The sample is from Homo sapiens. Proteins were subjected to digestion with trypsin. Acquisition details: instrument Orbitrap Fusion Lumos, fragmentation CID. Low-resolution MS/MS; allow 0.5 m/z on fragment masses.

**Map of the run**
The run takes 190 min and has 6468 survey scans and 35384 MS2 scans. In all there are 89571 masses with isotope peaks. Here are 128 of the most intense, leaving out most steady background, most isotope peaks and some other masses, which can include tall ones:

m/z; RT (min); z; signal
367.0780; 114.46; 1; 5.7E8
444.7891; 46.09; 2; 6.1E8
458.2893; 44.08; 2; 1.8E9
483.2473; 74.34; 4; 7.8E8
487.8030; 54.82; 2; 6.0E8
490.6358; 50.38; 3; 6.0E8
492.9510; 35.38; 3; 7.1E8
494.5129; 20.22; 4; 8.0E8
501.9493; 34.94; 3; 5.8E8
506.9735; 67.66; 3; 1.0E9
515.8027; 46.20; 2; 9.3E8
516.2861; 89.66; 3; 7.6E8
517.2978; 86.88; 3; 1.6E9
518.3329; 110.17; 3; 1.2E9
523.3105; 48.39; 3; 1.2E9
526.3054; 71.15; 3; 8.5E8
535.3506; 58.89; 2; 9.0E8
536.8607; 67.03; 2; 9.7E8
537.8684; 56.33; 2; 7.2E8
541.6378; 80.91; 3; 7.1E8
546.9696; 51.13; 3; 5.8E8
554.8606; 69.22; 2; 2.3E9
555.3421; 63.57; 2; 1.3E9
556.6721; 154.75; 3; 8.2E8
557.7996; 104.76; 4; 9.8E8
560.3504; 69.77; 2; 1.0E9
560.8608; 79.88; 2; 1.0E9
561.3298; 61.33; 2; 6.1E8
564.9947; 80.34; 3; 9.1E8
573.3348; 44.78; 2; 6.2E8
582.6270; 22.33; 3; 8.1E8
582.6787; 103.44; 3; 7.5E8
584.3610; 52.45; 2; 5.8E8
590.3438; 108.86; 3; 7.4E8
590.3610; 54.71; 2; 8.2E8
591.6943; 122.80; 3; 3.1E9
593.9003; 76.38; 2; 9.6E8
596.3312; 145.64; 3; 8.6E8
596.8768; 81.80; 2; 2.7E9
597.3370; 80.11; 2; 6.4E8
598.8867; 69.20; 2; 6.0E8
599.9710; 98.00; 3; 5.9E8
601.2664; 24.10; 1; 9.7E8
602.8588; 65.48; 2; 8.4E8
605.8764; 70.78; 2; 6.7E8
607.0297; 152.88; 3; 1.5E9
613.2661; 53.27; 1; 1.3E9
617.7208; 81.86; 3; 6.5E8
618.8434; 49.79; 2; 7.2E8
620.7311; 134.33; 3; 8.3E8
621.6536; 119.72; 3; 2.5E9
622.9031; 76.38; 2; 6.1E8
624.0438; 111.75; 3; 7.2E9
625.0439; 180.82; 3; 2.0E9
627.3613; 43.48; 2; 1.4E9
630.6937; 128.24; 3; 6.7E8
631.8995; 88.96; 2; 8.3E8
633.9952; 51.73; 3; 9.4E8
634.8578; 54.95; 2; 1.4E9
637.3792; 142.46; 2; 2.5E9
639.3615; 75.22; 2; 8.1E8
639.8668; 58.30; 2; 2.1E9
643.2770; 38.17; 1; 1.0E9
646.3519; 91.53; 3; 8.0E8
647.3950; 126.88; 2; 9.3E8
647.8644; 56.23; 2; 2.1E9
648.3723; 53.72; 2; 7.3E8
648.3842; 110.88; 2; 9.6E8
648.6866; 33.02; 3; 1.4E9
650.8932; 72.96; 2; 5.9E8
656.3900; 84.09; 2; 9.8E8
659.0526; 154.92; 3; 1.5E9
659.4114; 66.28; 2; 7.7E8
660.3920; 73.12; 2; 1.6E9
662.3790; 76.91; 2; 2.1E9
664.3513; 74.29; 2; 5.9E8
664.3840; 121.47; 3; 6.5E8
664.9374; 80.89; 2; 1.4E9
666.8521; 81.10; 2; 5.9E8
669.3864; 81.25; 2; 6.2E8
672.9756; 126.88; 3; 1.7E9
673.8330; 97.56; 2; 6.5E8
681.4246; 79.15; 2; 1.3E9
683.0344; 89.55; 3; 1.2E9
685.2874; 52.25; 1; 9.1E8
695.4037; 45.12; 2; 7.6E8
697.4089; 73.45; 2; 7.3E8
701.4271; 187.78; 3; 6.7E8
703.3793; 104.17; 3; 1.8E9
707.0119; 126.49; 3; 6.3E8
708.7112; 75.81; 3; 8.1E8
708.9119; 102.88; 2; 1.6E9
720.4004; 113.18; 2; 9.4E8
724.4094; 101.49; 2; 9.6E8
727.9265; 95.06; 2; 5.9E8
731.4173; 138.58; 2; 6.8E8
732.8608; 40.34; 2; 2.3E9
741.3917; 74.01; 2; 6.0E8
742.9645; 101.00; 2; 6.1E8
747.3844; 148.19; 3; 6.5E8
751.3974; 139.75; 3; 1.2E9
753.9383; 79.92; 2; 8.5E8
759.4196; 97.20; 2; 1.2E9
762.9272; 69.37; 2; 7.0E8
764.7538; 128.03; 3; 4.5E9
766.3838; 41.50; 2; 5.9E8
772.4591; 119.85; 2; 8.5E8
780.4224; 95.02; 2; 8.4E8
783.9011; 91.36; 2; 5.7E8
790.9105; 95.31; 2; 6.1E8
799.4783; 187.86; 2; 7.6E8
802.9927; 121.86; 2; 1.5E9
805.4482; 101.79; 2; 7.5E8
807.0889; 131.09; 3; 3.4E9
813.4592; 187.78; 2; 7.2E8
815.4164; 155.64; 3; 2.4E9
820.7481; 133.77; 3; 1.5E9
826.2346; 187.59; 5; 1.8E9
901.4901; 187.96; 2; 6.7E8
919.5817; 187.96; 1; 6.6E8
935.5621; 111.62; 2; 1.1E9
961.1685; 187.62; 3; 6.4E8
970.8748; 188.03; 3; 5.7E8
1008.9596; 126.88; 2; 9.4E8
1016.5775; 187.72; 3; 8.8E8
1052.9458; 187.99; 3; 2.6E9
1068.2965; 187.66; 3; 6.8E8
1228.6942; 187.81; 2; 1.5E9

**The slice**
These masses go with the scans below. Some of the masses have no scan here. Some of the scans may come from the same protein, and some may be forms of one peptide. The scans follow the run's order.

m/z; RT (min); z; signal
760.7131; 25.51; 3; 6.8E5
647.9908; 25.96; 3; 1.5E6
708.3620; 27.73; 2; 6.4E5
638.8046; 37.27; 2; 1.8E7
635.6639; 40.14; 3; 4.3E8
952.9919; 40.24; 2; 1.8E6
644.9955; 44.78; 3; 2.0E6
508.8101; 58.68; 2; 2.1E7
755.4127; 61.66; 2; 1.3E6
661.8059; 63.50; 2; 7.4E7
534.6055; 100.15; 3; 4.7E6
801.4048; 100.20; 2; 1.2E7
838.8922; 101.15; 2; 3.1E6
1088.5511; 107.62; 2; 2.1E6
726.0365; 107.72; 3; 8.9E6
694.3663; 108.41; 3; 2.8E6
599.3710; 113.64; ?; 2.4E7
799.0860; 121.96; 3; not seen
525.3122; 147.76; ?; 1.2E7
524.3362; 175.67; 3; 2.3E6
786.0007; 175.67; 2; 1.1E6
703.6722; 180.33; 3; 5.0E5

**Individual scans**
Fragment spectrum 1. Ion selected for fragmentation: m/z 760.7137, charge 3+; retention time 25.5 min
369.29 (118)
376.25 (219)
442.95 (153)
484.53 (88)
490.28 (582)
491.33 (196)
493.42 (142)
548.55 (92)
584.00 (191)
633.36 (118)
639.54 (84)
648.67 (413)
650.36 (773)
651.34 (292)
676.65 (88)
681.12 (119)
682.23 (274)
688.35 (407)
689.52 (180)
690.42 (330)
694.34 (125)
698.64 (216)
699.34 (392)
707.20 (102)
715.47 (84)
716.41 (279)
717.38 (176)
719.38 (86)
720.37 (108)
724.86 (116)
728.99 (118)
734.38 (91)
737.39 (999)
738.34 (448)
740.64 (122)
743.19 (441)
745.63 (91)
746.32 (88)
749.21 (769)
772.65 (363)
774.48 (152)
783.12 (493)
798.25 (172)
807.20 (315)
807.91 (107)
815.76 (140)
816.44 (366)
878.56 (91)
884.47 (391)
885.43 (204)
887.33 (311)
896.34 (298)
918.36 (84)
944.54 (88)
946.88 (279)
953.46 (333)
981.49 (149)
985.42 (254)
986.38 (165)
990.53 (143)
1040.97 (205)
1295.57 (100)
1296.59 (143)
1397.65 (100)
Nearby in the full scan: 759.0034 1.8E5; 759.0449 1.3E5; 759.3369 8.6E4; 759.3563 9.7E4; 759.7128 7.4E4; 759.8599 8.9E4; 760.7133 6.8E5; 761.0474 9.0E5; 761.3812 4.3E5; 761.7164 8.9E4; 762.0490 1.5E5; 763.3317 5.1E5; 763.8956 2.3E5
Peptide call: LSTSGNRPPANAETFSC(cam)NK(tmt) (almost certain, 99%)
From: Structural maintenance of chromosomes flexible hinge domain-containing protein 1 (SMCHD1, A6NHR9)
Annotated peaks:
* 369.29 = y4++
* 376.25 = y1
* 442.95 = y5++
* 490.28 = y2
* 493.42 = y6++
* 548.55 = b11++
* 584.00 = b12++
* 633.36 = y3-NH3
* 639.54 = b13-H2O++
* 648.67 = b13++
* 650.36 = y3
* 651.34 = y3 isotope
* 694.34 = y17+++
* 699.34 = b14++ or b7-NH3
* 716.41 = b7
* 719.38 = y4-H2O
* 720.37 = y4-NH3
* 734.38 = y11++
* 737.39 = y4
* 738.34 = y4 isotope
* 772.65 = b15++
* 783.12 = y12++
* 815.76 = b16++
* 884.47 = y5
* 885.43 = y5 isotope
* 981.49 = b10
* 985.42 = y6
* 986.38 = y6 isotope
* 1040.97 = y17++
* 1295.57 = b13

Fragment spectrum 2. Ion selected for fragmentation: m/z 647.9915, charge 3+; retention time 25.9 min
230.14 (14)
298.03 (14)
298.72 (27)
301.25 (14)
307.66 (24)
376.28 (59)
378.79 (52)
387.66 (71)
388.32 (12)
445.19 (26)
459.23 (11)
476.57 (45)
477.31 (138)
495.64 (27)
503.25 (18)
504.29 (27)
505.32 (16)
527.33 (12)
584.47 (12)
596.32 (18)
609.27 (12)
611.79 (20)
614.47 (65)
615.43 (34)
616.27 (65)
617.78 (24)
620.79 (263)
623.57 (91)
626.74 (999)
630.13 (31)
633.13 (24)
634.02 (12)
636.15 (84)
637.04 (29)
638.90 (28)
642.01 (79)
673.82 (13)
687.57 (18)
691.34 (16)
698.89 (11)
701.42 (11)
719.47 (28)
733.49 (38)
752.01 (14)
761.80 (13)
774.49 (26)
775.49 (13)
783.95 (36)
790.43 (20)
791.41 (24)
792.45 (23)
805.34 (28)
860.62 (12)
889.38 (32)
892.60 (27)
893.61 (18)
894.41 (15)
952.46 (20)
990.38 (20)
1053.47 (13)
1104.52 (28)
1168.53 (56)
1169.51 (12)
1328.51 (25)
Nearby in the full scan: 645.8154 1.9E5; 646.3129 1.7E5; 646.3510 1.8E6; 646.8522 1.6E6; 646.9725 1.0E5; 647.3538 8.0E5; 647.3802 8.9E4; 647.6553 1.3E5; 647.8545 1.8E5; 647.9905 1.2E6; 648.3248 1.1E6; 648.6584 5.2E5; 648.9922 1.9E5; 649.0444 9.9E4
Peptide call: (tmt)-VM(ox)SQNFTN(deam)C(cam)HTK(tmt) (almost certain, 99%)
From: Ras GTPase-activating protein-binding protein 1 (G3BP1, Q13283)
Annotated peaks:
* 307.66 = y3++
* 376.28 = y1
* 387.66 = y4++
* 445.19 = y5++
* 477.31 = y2
* 495.64 = y6++
* 614.47 = y3
* 615.43 = y3 isotope
* 626.74 = y8++
* 733.49 = b10++
* 774.49 = y4
* 775.49 = y4 isotope
* 783.95 = b11++
* 805.34 = b5
* 889.38 = y5
* 1168.53 = b8
* 1169.51 = b8 isotope
* 1328.51 = b9

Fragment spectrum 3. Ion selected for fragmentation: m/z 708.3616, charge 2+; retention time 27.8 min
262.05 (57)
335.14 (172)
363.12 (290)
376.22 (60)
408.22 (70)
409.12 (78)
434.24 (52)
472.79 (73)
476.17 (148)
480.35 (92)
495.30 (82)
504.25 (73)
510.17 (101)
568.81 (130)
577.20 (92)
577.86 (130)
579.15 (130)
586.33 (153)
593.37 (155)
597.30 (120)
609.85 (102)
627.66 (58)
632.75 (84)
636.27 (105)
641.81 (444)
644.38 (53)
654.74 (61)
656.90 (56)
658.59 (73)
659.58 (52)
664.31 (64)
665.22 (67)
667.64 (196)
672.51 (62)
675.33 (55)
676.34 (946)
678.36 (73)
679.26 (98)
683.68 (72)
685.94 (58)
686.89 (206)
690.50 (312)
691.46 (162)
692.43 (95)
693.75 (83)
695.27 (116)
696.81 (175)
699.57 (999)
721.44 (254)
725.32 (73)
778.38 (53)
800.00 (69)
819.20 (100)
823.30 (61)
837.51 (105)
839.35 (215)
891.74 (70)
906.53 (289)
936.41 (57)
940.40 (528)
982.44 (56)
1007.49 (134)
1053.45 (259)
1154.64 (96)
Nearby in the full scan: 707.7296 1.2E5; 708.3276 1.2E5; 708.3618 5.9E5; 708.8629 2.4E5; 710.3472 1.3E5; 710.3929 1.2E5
Peptide call: (tmt)-LHLQGQTM(ox)QD (almost certain, 99%)
From: Ubiquitin-conjugating enzyme E2 Z (UBE2Z, Q9H832)
Annotated peaks:
* 262.05 = y2
* 409.12 = y3
* 480.35 = b2
* 504.25 = b7++
* 510.17 = y4
* 577.86 = b8++
* 593.37 = b3
* 641.81 = b9++
* 695.27 = y6
* 699.57 = precursor-H2O++
* 721.44 = b4
* 778.38 = b5
* 823.30 = y7
* 906.53 = b6
* 936.41 = y8
* 1007.49 = b7
* 1154.64 = b8

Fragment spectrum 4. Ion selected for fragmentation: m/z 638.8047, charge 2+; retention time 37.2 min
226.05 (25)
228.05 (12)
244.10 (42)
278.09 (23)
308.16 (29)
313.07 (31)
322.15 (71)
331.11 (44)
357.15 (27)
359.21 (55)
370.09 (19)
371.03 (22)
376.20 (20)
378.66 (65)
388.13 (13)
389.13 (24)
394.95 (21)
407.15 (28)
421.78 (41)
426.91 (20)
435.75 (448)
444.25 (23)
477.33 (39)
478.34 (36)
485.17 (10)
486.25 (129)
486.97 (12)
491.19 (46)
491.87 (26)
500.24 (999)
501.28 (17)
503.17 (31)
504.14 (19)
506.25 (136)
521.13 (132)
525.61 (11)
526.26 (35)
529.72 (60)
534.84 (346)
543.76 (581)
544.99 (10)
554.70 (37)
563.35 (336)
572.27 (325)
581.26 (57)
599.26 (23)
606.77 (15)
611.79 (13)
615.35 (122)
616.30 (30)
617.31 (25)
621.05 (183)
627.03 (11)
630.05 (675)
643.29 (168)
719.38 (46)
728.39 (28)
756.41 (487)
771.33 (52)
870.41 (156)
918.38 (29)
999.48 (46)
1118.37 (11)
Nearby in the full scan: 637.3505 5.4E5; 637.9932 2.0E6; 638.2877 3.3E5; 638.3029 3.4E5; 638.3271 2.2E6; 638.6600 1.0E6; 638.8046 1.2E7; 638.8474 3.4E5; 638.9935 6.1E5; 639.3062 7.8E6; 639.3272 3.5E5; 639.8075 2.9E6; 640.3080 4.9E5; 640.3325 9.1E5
Peptide call: (tmt)-EFHLNESGD (almost certain, 99%)
From: Protein SET (SET, Q01105) (or a close relative)
Annotated peaks:
* 278.09 = y3
* 331.11 = a1
* 359.21 = b1
* 389.13 = y4-H2O
* 407.15 = y4
* 435.75 = b5++
* 500.24 = b6++
* 503.17 = y5-H2O
* 506.25 = b2
* 521.13 = y5
* 543.76 = b7++
* 572.27 = b8++
* 615.35 = a3
* 630.05 = precursor-H2O++
* 643.29 = b3
* 728.39 = a4
* 756.41 = b4
* 771.33 = y7
* 870.41 = b5
* 918.38 = y8
* 999.48 = b6

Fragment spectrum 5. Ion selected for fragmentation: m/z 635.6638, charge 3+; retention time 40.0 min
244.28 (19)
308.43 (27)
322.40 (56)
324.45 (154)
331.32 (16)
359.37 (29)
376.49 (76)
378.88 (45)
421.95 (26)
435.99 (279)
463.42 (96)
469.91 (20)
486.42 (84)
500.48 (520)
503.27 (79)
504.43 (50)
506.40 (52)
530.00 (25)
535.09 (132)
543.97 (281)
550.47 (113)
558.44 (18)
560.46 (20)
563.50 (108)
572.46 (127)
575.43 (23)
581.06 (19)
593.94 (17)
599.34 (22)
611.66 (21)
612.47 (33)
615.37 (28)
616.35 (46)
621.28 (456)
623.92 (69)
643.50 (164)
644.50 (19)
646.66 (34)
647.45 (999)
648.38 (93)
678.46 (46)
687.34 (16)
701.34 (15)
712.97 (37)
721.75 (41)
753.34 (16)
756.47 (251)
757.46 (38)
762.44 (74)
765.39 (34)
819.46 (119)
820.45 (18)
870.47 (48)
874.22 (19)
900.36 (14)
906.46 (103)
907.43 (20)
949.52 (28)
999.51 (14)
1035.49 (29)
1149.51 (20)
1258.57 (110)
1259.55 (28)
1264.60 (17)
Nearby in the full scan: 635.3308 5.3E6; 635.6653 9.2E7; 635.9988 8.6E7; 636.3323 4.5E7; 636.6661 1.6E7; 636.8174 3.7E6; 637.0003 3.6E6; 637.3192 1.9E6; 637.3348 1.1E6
Against scan 4, the neutral mass is about 628.37 Da heavier. The peaks in common include scan 4's b2, b3, b4, b5, b5++, b6++, b7++ and b8++. Moved by the same mass: that scan's y3 to 906.46 (y7 here), y4 to 1035.49 (y8 here).
Peptide call: (tmt)-EFHLNESGDPSSK(tmt) (almost certain, 99%)
From: Protein SET (SET, Q01105) (or a close relative)
Annotated peaks:
* 322.40 = b3++
* 324.45 = y4++
* 376.49 = y1
* 378.88 = b4++
* 435.99 = b5++
* 463.42 = y2
* 500.48 = b6++
* 506.40 = b2
* 535.09 = b7-H2O++
* 543.97 = b7++
* 550.47 = y3
* 563.50 = b8-H2O++
* 572.46 = b8++
* 575.43 = y9++
* 615.37 = a3
* 621.28 = b9-H2O++ or b9-NH3++
* 643.50 = b3
* 644.50 = b3 isotope
* 647.45 = y4
* 648.38 = y4 isotope
* 678.46 = b10++
* 712.97 = b11-H2O++
* 721.75 = b11++
* 756.47 = b4
* 757.46 = b4 isotope
* 762.44 = y5
* 819.46 = y6
* 820.45 = y6 isotope
* 870.47 = b5
* 906.46 = y7
* 907.43 = y7 isotope
* 1035.49 = y8
* 1258.57 = b9
* 1259.55 = b9 isotope

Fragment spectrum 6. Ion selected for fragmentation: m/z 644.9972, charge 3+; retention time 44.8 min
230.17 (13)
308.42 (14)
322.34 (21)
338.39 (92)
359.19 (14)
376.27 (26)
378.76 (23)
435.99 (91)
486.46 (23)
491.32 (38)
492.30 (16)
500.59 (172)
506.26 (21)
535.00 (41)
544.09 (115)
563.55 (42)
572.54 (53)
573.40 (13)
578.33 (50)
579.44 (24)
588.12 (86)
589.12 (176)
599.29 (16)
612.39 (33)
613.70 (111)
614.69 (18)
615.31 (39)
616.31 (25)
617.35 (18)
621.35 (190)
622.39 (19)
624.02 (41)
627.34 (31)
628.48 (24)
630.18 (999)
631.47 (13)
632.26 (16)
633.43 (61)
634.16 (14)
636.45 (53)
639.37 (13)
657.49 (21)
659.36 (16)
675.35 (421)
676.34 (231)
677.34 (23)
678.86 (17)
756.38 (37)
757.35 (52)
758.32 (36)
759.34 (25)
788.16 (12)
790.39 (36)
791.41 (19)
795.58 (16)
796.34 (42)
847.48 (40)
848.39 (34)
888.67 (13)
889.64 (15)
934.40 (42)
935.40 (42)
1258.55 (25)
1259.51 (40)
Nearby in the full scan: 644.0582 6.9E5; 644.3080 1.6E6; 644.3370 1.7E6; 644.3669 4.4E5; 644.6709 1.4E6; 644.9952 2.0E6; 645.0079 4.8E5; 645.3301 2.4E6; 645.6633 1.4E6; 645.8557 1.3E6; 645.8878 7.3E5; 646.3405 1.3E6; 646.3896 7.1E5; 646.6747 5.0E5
Compared with scan 5, this peptide measures about 28.00 Da heavier. Shared peaks include that scan's b4, b4++, b5++, b6++, b7++, b8++, b9 and y1. Shifted by that mass, divided by the ion's charge: that scan's y2 to 491.32, y3 to 578.33, y4 to 675.35, y4++ to 338.39, y5 to 790.39.
Peptide call: (tmt)-EFHLNESGDPSS(fo)K(tmt) (more likely than not, 80%); (tmt)-EFHLNESGDPS(fo)SK(tmt) (less likely, 10%)
From: Protein SET (SET, Q01105) (or a close relative)
Annotated peaks, assuming the first:
* 322.34 = b3++
* 338.39 = y4++
* 376.27 = y1
* 378.76 = b4++
* 435.99 = b5++
* 491.32 = y2
* 492.30 = y2 isotope
* 500.59 = b6++
* 506.26 = b2
* 544.09 = b7++
* 572.54 = b8++
* 578.33 = y3
* 579.44 = y3 isotope
* 589.12 = y9++
* 615.31 = a3
* 630.18 = b9++
* 657.49 = y4-H2O
* 675.35 = y4
* 676.34 = y4 isotope
* 756.38 = b4
* 790.39 = y5
* 791.41 = y5 isotope
* 847.48 = y6
* 934.40 = y7
* 1258.55 = b9

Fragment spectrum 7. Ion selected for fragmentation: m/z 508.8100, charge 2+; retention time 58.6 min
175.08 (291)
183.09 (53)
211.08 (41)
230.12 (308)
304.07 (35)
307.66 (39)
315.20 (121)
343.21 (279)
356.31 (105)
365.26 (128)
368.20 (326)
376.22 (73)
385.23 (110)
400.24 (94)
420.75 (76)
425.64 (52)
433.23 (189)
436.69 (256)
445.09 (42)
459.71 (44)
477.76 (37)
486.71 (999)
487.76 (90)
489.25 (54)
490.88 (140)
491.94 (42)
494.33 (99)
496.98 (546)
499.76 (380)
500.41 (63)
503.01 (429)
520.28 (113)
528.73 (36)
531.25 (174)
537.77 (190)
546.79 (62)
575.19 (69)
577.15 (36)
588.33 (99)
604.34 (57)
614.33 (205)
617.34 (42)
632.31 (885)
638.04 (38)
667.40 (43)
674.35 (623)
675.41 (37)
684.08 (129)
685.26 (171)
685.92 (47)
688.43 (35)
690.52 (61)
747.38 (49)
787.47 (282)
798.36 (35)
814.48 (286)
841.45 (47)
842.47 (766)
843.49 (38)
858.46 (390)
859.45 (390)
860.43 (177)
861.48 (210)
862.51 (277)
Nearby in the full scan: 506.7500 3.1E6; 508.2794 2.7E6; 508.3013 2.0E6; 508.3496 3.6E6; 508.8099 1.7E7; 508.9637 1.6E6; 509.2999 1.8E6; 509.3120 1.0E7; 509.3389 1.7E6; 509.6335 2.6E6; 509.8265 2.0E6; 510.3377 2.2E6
Peptide call: (tmt)-LGMTPIR (almost certain, 98%)
From: Structural maintenance of chromosomes flexible hinge domain-containing protein 1 (SMCHD1, A6NHR9)
Annotated peaks:
* 175.08 = y1
* 315.20 = a1
* 343.21 = b1
* 368.20 = y3-NH3
* 385.23 = y3
* 400.24 = b2
* 499.76 = precursor-H2O++
* 531.25 = b3
* 604.34 = a4
* 614.33 = b4-H2O
* 617.34 = y5
* 632.31 = b4
* 674.35 = y6
* 675.41 = y6 isotope
* 814.48 = a6
* 842.47 = b6
* 843.49 = b6 isotope

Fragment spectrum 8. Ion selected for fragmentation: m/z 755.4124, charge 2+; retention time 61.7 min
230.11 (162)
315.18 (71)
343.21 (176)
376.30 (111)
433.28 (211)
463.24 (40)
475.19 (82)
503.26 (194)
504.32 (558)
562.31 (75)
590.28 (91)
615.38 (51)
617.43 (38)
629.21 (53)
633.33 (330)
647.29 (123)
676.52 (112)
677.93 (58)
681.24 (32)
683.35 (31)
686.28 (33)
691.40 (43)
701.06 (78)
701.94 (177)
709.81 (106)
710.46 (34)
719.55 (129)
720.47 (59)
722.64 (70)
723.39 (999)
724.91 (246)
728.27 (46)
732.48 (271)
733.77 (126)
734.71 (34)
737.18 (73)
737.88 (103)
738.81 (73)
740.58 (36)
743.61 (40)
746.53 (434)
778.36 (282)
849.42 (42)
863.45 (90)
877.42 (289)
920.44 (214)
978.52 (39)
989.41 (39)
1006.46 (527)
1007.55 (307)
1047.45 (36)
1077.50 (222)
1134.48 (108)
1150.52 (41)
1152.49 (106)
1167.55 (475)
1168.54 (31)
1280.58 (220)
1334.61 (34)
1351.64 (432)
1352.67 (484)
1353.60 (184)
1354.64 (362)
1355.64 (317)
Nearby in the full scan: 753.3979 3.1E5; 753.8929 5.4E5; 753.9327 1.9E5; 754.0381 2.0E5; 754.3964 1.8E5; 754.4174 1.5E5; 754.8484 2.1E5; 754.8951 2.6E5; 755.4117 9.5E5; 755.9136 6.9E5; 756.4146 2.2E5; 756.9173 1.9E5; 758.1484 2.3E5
Peptide call: (tmt)-LC(cam)SGMVEAGK(tmt) (almost certain, 99%)
From: Arf-GAP with coiled-coil, ANK repeat and PH domain-containing protein 3 (ACAP3, Q96P50)
Annotated peaks:
* 315.18 = a1
* 343.21 = b1
* 376.30 = y1
* 433.28 = y2
* 475.19 = a2
* 503.26 = b2
* 504.32 = y3
* 562.31 = a3
* 590.28 = b3
* 615.38 = y4-H2O
* 629.21 = b4-H2O
* 633.33 = y4
* 647.29 = b4
* 732.48 = y5
* 746.53 = precursor-H2O++
* 778.36 = b5
* 849.42 = a6
* 863.45 = y6
* 877.42 = b6
* 920.44 = y7
* 978.52 = a7
* 1006.46 = b7
* 1007.55 = y8
* 1077.50 = b8
* 1134.48 = b9
* 1150.52 = y9-NH3
* 1167.55 = y9
* 1168.54 = y9 isotope

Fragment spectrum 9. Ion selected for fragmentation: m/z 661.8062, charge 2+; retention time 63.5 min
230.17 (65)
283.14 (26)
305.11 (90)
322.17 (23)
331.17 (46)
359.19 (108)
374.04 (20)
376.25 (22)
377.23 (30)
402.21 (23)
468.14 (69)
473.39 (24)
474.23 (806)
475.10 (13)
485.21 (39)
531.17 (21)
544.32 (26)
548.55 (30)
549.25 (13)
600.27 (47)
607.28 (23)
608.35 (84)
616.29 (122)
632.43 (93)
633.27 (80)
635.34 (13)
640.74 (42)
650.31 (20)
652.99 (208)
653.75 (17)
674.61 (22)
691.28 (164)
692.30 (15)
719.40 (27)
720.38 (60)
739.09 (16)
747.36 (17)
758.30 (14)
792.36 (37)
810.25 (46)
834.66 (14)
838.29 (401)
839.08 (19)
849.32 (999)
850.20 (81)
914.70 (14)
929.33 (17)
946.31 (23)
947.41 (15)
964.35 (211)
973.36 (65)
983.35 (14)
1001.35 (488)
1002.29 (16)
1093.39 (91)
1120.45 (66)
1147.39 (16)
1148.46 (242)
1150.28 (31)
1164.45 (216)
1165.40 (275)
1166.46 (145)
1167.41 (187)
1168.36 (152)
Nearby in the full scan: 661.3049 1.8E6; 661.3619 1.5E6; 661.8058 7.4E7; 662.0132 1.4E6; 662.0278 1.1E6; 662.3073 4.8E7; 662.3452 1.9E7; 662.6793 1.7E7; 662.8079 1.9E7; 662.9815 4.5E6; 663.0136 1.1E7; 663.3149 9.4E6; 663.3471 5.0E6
Peptide call: (tmt)-EDGC(cam)FYFR (almost certain, 99%)
From: Structural maintenance of chromosomes flexible hinge domain-containing protein 1 (SMCHD1, A6NHR9)
Annotated peaks:
* 305.11 = y2-NH3
* 322.17 = y2
* 331.17 = a1
* 359.19 = b1
* 468.14 = y3-NH3
* 474.23 = b2
* 475.10 = b2 isotope
* 485.21 = y3
* 531.17 = b3
* 632.43 = y4
* 652.99 = precursor-H2O++
* 691.28 = b4
* 692.30 = b4 isotope
* 792.36 = y5
* 810.25 = a5
* 838.29 = b5
* 849.32 = y6
* 850.20 = y6 isotope
* 946.31 = y7-H2O
* 964.35 = y7
* 973.36 = a6
* 983.35 = b6-H2O
* 1001.35 = b6
* 1002.29 = b6 isotope
* 1120.45 = a7
* 1148.46 = b7

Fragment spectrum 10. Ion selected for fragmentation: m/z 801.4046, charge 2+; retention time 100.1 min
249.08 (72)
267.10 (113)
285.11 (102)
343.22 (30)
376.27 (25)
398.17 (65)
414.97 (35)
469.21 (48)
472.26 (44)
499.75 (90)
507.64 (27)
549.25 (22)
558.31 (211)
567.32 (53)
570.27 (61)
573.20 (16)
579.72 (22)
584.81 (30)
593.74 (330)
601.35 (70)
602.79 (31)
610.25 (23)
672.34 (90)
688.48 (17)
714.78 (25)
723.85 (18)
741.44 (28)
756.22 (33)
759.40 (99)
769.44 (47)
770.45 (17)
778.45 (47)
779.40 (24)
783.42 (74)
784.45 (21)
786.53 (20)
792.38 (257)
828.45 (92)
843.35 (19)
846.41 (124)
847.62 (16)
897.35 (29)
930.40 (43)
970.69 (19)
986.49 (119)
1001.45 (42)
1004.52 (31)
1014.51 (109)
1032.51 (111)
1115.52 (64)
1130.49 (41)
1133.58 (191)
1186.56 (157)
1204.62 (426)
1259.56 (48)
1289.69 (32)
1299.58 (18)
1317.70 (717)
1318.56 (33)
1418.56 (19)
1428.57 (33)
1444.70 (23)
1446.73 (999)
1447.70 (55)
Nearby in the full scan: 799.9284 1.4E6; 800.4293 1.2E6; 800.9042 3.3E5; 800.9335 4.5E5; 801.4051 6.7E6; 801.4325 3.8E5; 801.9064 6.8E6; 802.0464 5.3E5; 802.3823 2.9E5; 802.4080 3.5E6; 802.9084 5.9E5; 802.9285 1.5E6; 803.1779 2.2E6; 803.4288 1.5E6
Peptide call: (tmt)-LEEASSWTAIEH (almost certain, 99%)
From: Mediator of RNA polymerase II transcription subunit 24 (MED24, O75448)
Annotated peaks:
* 267.10 = y2-H2O
* 285.11 = y2
* 343.22 = b1
* 398.17 = y3
* 469.21 = y4
* 472.26 = b2
* 570.27 = y5
* 601.35 = b3
* 672.34 = b4
* 741.44 = b5-H2O
* 756.22 = y6
* 759.40 = b5
* 792.38 = precursor-H2O++
* 828.45 = b6-H2O
* 843.35 = y7
* 846.41 = b6
* 930.40 = y8
* 1001.45 = y9
* 1004.52 = a7
* 1014.51 = b7-H2O
* 1032.51 = b7
* 1115.52 = b8-H2O
* 1130.49 = y10
* 1133.58 = b8
* 1186.56 = b9-H2O
* 1204.62 = b9
* 1259.56 = y11
* 1289.69 = a10
* 1299.58 = b10-H2O
* 1317.70 = b10
* 1318.56 = b10 isotope
* 1446.73 = b11
* 1447.70 = b11 isotope

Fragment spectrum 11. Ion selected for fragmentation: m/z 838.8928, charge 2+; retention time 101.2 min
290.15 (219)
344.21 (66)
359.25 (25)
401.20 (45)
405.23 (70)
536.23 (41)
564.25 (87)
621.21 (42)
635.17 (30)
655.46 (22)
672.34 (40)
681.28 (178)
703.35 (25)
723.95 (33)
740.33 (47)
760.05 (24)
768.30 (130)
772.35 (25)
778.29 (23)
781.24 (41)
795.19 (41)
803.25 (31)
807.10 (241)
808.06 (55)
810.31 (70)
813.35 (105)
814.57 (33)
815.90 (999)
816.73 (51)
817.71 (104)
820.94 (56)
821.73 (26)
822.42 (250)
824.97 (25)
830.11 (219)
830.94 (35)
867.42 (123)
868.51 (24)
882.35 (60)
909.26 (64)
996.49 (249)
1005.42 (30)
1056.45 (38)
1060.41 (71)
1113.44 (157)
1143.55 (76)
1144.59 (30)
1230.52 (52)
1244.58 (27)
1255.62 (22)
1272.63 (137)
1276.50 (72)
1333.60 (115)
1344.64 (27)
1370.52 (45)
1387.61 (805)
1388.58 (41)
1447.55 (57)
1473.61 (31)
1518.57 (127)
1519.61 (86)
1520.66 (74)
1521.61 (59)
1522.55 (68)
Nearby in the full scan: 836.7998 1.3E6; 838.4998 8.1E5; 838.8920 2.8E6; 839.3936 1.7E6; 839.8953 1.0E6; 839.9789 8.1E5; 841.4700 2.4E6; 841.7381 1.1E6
Peptide call: (tmt)-LC(cam)LSEHSSEDDR (less likely, 25%)
From: Reversion-inducing cysteine-rich protein with Kazal motifs (RECK, O95980), if the peptide is right
Annotated peaks:
* 290.15 = y2
* 405.23 = y3
* 621.21 = y5
* 703.35 = b4
* 830.11 = precursor-H2O++
* 1056.45 = b7
* 1143.55 = b8
* 1144.59 = b8 isotope
* 1244.58 = a9
* 1272.63 = b9
* 1387.61 = b10
* 1388.58 = b10 isotope

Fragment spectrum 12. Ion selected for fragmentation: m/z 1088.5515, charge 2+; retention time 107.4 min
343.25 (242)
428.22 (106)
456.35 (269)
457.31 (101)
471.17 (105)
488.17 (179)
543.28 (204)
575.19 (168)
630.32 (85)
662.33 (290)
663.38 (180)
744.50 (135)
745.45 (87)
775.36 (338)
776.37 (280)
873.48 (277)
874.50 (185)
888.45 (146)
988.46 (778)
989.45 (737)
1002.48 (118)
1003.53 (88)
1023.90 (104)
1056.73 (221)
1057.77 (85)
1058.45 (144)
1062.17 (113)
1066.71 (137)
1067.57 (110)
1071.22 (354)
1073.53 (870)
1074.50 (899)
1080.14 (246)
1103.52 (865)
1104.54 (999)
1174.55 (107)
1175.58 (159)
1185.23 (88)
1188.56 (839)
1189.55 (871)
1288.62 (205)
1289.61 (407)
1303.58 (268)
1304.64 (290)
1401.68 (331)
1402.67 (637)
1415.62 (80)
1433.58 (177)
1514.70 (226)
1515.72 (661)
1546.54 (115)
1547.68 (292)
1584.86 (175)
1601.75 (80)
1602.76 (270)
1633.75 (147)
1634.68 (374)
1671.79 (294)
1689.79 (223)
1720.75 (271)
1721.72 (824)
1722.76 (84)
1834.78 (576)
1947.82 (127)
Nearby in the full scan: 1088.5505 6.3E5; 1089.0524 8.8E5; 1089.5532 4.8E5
Peptide call: (tmt)-LLSSNEDDANILSSPTDR (almost certain, 99%)
From: Mediator of RNA polymerase II transcription subunit 24 (MED24, O75448)
Annotated peaks:
* 343.25 = b1
* 428.22 = a2
* 456.35 = b2
* 457.31 = b2 isotope
* 471.17 = y4-NH3
* 488.17 = y4
* 543.28 = b3
* 575.19 = y5
* 630.32 = b4
* 662.33 = y6
* 744.50 = b5
* 775.36 = y7
* 873.48 = b6
* 874.50 = b6 isotope
* 888.45 = y8
* 988.46 = b7
* 1002.48 = y9
* 1003.53 = y9 isotope
* 1073.53 = y10
* 1103.52 = b8
* 1174.55 = b9
* 1188.56 = y11
* 1288.62 = b10
* 1303.58 = y12
* 1401.68 = b11
* 1415.62 = y13-NH3
* 1514.70 = b12
* 1546.54 = y14
* 1584.86 = b13-NH3
* 1601.75 = b13
* 1633.75 = y15
* 1671.79 = b14-NH3
* 1720.75 = y16

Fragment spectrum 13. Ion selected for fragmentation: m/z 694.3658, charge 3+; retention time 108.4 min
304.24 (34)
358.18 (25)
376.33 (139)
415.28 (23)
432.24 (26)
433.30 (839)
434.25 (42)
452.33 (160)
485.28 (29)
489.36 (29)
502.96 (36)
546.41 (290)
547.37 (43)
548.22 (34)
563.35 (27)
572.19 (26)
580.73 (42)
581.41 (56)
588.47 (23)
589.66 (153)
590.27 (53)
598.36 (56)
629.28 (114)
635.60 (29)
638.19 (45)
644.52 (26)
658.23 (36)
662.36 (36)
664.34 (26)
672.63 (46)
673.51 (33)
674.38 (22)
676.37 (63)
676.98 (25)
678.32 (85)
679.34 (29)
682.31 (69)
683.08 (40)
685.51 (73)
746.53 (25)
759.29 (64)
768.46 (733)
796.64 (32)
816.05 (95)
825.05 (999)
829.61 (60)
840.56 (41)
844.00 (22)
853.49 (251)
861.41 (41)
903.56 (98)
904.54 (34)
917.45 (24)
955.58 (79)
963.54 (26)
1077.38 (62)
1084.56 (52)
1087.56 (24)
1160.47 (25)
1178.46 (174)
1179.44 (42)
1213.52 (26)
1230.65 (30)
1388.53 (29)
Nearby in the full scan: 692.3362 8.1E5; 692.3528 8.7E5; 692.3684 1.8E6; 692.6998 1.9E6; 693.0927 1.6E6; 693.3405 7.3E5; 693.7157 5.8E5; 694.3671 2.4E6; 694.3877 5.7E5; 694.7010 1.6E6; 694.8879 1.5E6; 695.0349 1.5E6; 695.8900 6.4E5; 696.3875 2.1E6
Peptide call: (tmt)-GSNEEDTDTPLFIGK(tmt) (almost certain, 99%)
From: Structural maintenance of chromosomes flexible hinge domain-containing protein 1 (SMCHD1, A6NHR9)
Annotated peaks:
* 376.33 = y1
* 415.28 = y2-H2O
* 433.30 = y2
* 434.25 = y2 isotope
* 452.33 = y6++
* 502.96 = y7++
* 546.41 = y3
* 547.37 = y3 isotope
* 589.66 = b9++
* 629.28 = b10-H2O++
* 676.37 = y4-NH3
* 768.46 = b12++
* 816.05 = b13-H2O++
* 825.05 = b13++
* 853.49 = b14++
* 861.41 = b6
* 903.56 = y6
* 904.54 = y6 isotope
* 1077.38 = b8
* 1160.47 = b9-H2O
* 1178.46 = b9
* 1179.44 = b9 isotope
* 1388.53 = b11

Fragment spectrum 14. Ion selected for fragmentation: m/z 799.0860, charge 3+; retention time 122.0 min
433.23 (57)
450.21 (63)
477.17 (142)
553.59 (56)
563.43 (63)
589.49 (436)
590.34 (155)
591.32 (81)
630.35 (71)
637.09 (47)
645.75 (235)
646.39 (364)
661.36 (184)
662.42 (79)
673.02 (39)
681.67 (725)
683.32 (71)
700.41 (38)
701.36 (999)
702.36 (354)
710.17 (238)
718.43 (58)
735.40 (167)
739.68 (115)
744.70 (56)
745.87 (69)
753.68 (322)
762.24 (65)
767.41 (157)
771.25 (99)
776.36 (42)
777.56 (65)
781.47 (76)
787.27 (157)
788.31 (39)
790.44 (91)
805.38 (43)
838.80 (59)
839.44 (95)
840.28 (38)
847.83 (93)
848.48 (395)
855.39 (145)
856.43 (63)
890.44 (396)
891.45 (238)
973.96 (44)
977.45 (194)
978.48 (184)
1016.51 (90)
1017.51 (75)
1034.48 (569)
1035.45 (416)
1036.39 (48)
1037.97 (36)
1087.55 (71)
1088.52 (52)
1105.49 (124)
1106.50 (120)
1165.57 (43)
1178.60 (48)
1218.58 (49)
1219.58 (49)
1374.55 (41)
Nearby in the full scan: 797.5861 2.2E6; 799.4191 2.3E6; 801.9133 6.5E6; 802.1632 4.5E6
Peptide call: (tmt)-EAEAAPGPPGALAGSPTELQFR (almost certain, 99%)
From: Arf-GAP with coiled-coil, ANK repeat and PH domain-containing protein 3 (ACAP3, Q96P50)
Annotated peaks:
* 433.23 = y3-NH3
* 450.21 = y3
* 563.43 = y4
* 589.49 = b11++
* 630.35 = b4
* 645.75 = b12++ or y12++
* 681.67 = b13++
* 683.32 = b5-H2O
* 701.36 = b5
* 702.36 = b5 isotope
* 710.17 = b14++
* 753.68 = b15++
* 771.25 = y15++
* 776.36 = y6-NH3
* 790.44 = y16-H2O++
* 839.44 = y17-NH3++ or y17-H2O++
* 847.83 = y17++
* 855.39 = b7
* 856.43 = b7 isotope
* 890.44 = y7
* 891.45 = y7 isotope
* 977.45 = y8
* 1016.51 = y9-H2O
* 1034.48 = y9
* 1035.45 = y9 isotope
* 1087.55 = y10-H2O
* 1105.49 = y10
* 1218.58 = y11

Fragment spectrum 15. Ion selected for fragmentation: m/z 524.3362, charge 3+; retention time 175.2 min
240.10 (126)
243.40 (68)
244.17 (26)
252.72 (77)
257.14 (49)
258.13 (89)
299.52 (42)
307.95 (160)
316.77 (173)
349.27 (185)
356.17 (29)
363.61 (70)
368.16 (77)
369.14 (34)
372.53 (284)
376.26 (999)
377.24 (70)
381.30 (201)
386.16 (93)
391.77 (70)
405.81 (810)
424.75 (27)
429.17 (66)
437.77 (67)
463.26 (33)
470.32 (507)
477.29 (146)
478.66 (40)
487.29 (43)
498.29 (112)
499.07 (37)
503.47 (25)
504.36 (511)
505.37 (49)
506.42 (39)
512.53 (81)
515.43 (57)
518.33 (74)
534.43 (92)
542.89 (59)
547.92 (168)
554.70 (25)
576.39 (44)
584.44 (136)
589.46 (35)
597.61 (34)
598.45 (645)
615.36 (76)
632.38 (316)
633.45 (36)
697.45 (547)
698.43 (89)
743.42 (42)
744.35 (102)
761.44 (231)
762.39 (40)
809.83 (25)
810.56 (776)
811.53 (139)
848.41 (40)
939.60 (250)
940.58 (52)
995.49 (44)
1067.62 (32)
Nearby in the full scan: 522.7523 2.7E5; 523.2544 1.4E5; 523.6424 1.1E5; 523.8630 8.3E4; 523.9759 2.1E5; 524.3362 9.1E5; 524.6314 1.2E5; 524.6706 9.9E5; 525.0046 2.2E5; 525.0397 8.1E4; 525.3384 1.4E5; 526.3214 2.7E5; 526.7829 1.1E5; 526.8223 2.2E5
Peptide call: (tmt)-LLQLIEQQK(tmt) (almost certain, 99%)
From: Spindle and centriole-associated protein 1 (SPICE1, Q8N0Z3)
Annotated peaks:
* 252.72 = y2++
* 316.77 = y3++
* 349.27 = b4++
* 376.26 = y1
* 377.24 = y1 isotope
* 381.30 = y4++
* 405.81 = b5++
* 437.77 = y5++
* 470.32 = b6++
* 487.29 = y2-NH3
* 504.36 = y2
* 505.37 = y2 isotope
* 534.43 = b7++
* 584.44 = b3
* 598.45 = b8++
* 632.38 = y3
* 633.45 = y3 isotope
* 697.45 = b4
* 698.43 = b4 isotope
* 743.42 = y4-H2O
* 761.44 = y4
* 762.39 = y4 isotope
* 810.56 = b5
* 811.53 = b5 isotope
* 939.60 = b6
* 940.58 = b6 isotope
* 1067.62 = b7

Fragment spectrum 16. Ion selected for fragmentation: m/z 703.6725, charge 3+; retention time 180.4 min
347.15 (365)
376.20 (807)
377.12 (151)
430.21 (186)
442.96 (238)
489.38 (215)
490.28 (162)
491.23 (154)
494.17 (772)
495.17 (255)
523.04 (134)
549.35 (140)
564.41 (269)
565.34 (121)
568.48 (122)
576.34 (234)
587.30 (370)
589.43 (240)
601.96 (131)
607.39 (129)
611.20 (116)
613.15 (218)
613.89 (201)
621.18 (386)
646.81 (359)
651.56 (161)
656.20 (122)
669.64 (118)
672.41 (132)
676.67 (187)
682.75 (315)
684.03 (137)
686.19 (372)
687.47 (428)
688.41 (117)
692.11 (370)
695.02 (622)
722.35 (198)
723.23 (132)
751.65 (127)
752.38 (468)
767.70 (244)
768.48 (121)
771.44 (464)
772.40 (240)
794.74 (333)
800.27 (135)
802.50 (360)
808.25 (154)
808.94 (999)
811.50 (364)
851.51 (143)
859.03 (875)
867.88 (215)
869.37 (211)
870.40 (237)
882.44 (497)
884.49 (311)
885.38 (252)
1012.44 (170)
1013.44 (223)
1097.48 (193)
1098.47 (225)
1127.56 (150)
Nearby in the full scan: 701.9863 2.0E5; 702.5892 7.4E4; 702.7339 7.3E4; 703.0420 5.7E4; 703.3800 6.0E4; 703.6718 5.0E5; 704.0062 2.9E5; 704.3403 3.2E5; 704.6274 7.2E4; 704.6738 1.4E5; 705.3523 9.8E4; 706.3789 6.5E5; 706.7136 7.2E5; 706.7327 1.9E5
Peptide call: (tmt)-EAPEDIQDLM(ox)DIFGDR (almost certain, 99%)
From: GTPase IMAP family member 4 (GIMAP4, Q9NUV9)
Annotated peaks:
* 347.15 = y3
* 430.21 = b2
* 494.17 = y4
* 495.17 = y4 isotope
* 549.35 = y9++
* 564.41 = b8++
* 607.39 = y5
* 613.15 = y10++
* 621.18 = b9++
* 656.20 = b4
* 722.35 = y6
* 771.44 = b5
* 772.40 = b5 isotope
* 869.37 = y7
* 884.49 = b6
* 1012.44 = b7
* 1097.48 = y9
* 1127.56 = b8

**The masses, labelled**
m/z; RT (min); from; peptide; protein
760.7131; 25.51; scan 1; LSTSGNRPPANAETFSC(cam)NK(tmt); SMCHD1
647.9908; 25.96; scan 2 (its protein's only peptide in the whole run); (tmt)-VM(ox)SQNFTN(deam)C(cam)HTK(tmt); G3BP1 (rests on one peptide)
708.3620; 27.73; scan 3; (tmt)-LHLQGQTM(ox)QD; UBE2Z
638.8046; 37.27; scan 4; (tmt)-EFHLNESGD; SET (or a close relative)
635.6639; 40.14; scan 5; (tmt)-EFHLNESGDPSSK(tmt); SET (or a close relative)
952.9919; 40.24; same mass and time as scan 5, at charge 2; (tmt)-EFHLNESGDPSSK(tmt); SET (or a close relative)
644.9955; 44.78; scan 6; (tmt)-EFHLNESGDPSS(fo)K(tmt) (site uncertain); SET (or a close relative)
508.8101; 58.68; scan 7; (tmt)-LGMTPIR; SMCHD1
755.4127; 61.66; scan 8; (tmt)-LC(cam)SGMVEAGK(tmt); ACAP3
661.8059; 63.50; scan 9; (tmt)-EDGC(cam)FYFR; SMCHD1
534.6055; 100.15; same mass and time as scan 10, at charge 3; (tmt)-LEEASSWTAIEH; MED24
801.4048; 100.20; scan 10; (tmt)-LEEASSWTAIEH; MED24
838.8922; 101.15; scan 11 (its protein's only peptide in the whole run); (tmt)-LC(cam)LSEHSSEDDR (only a guess); RECK, if the peptide is right (rests on one peptide)
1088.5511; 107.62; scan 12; (tmt)-LLSSNEDDANILSSPTDR; MED24
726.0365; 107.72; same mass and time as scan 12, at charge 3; (tmt)-LLSSNEDDANILSSPTDR; MED24
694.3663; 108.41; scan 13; (tmt)-GSNEEDTDTPLFIGK(tmt); SMCHD1
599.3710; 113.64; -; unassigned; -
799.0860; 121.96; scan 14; (tmt)-EAEAAPGPPGALAGSPTELQFR; ACAP3
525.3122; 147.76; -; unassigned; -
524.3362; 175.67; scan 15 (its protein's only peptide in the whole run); (tmt)-LLQLIEQQK(tmt); SPICE1 (rests on one peptide)
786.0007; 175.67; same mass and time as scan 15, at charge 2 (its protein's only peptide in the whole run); (tmt)-LLQLIEQQK(tmt); SPICE1 (rests on one peptide)
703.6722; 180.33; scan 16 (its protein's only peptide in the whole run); (tmt)-EAPEDIQDLM(ox)DIFGDR; GIMAP4 (rests on one peptide)

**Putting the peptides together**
- Scans 1, 7, 9 and 13: 4 peptides of Structural maintenance of chromosomes flexible hinge domain-containing protein 1 (SMCHD1, A6NHR9). These scans cover residues 1417-1435, 1442-1449, 1543-1557 and 1959-1965 of its 2005 residues.
- Scans 4, 5 and 6: 2 peptides of Protein SET (SET, Q01105). These scans cover residues 155-167 of its 290 residues. Each could also come from a close relative.
- Scans 8 and 14: 2 peptides of Arf-GAP with coiled-coil, ANK repeat and PH domain-containing protein 3 (ACAP3, Q96P50). These scans cover residues 39-48 and 799-820 of its 834 residues.
- Scans 10 and 12: 2 peptides of Mediator of RNA polymerase II transcription subunit 24 (MED24, O75448). These scans cover residues 183-194 and 860-877 of its 989 residues.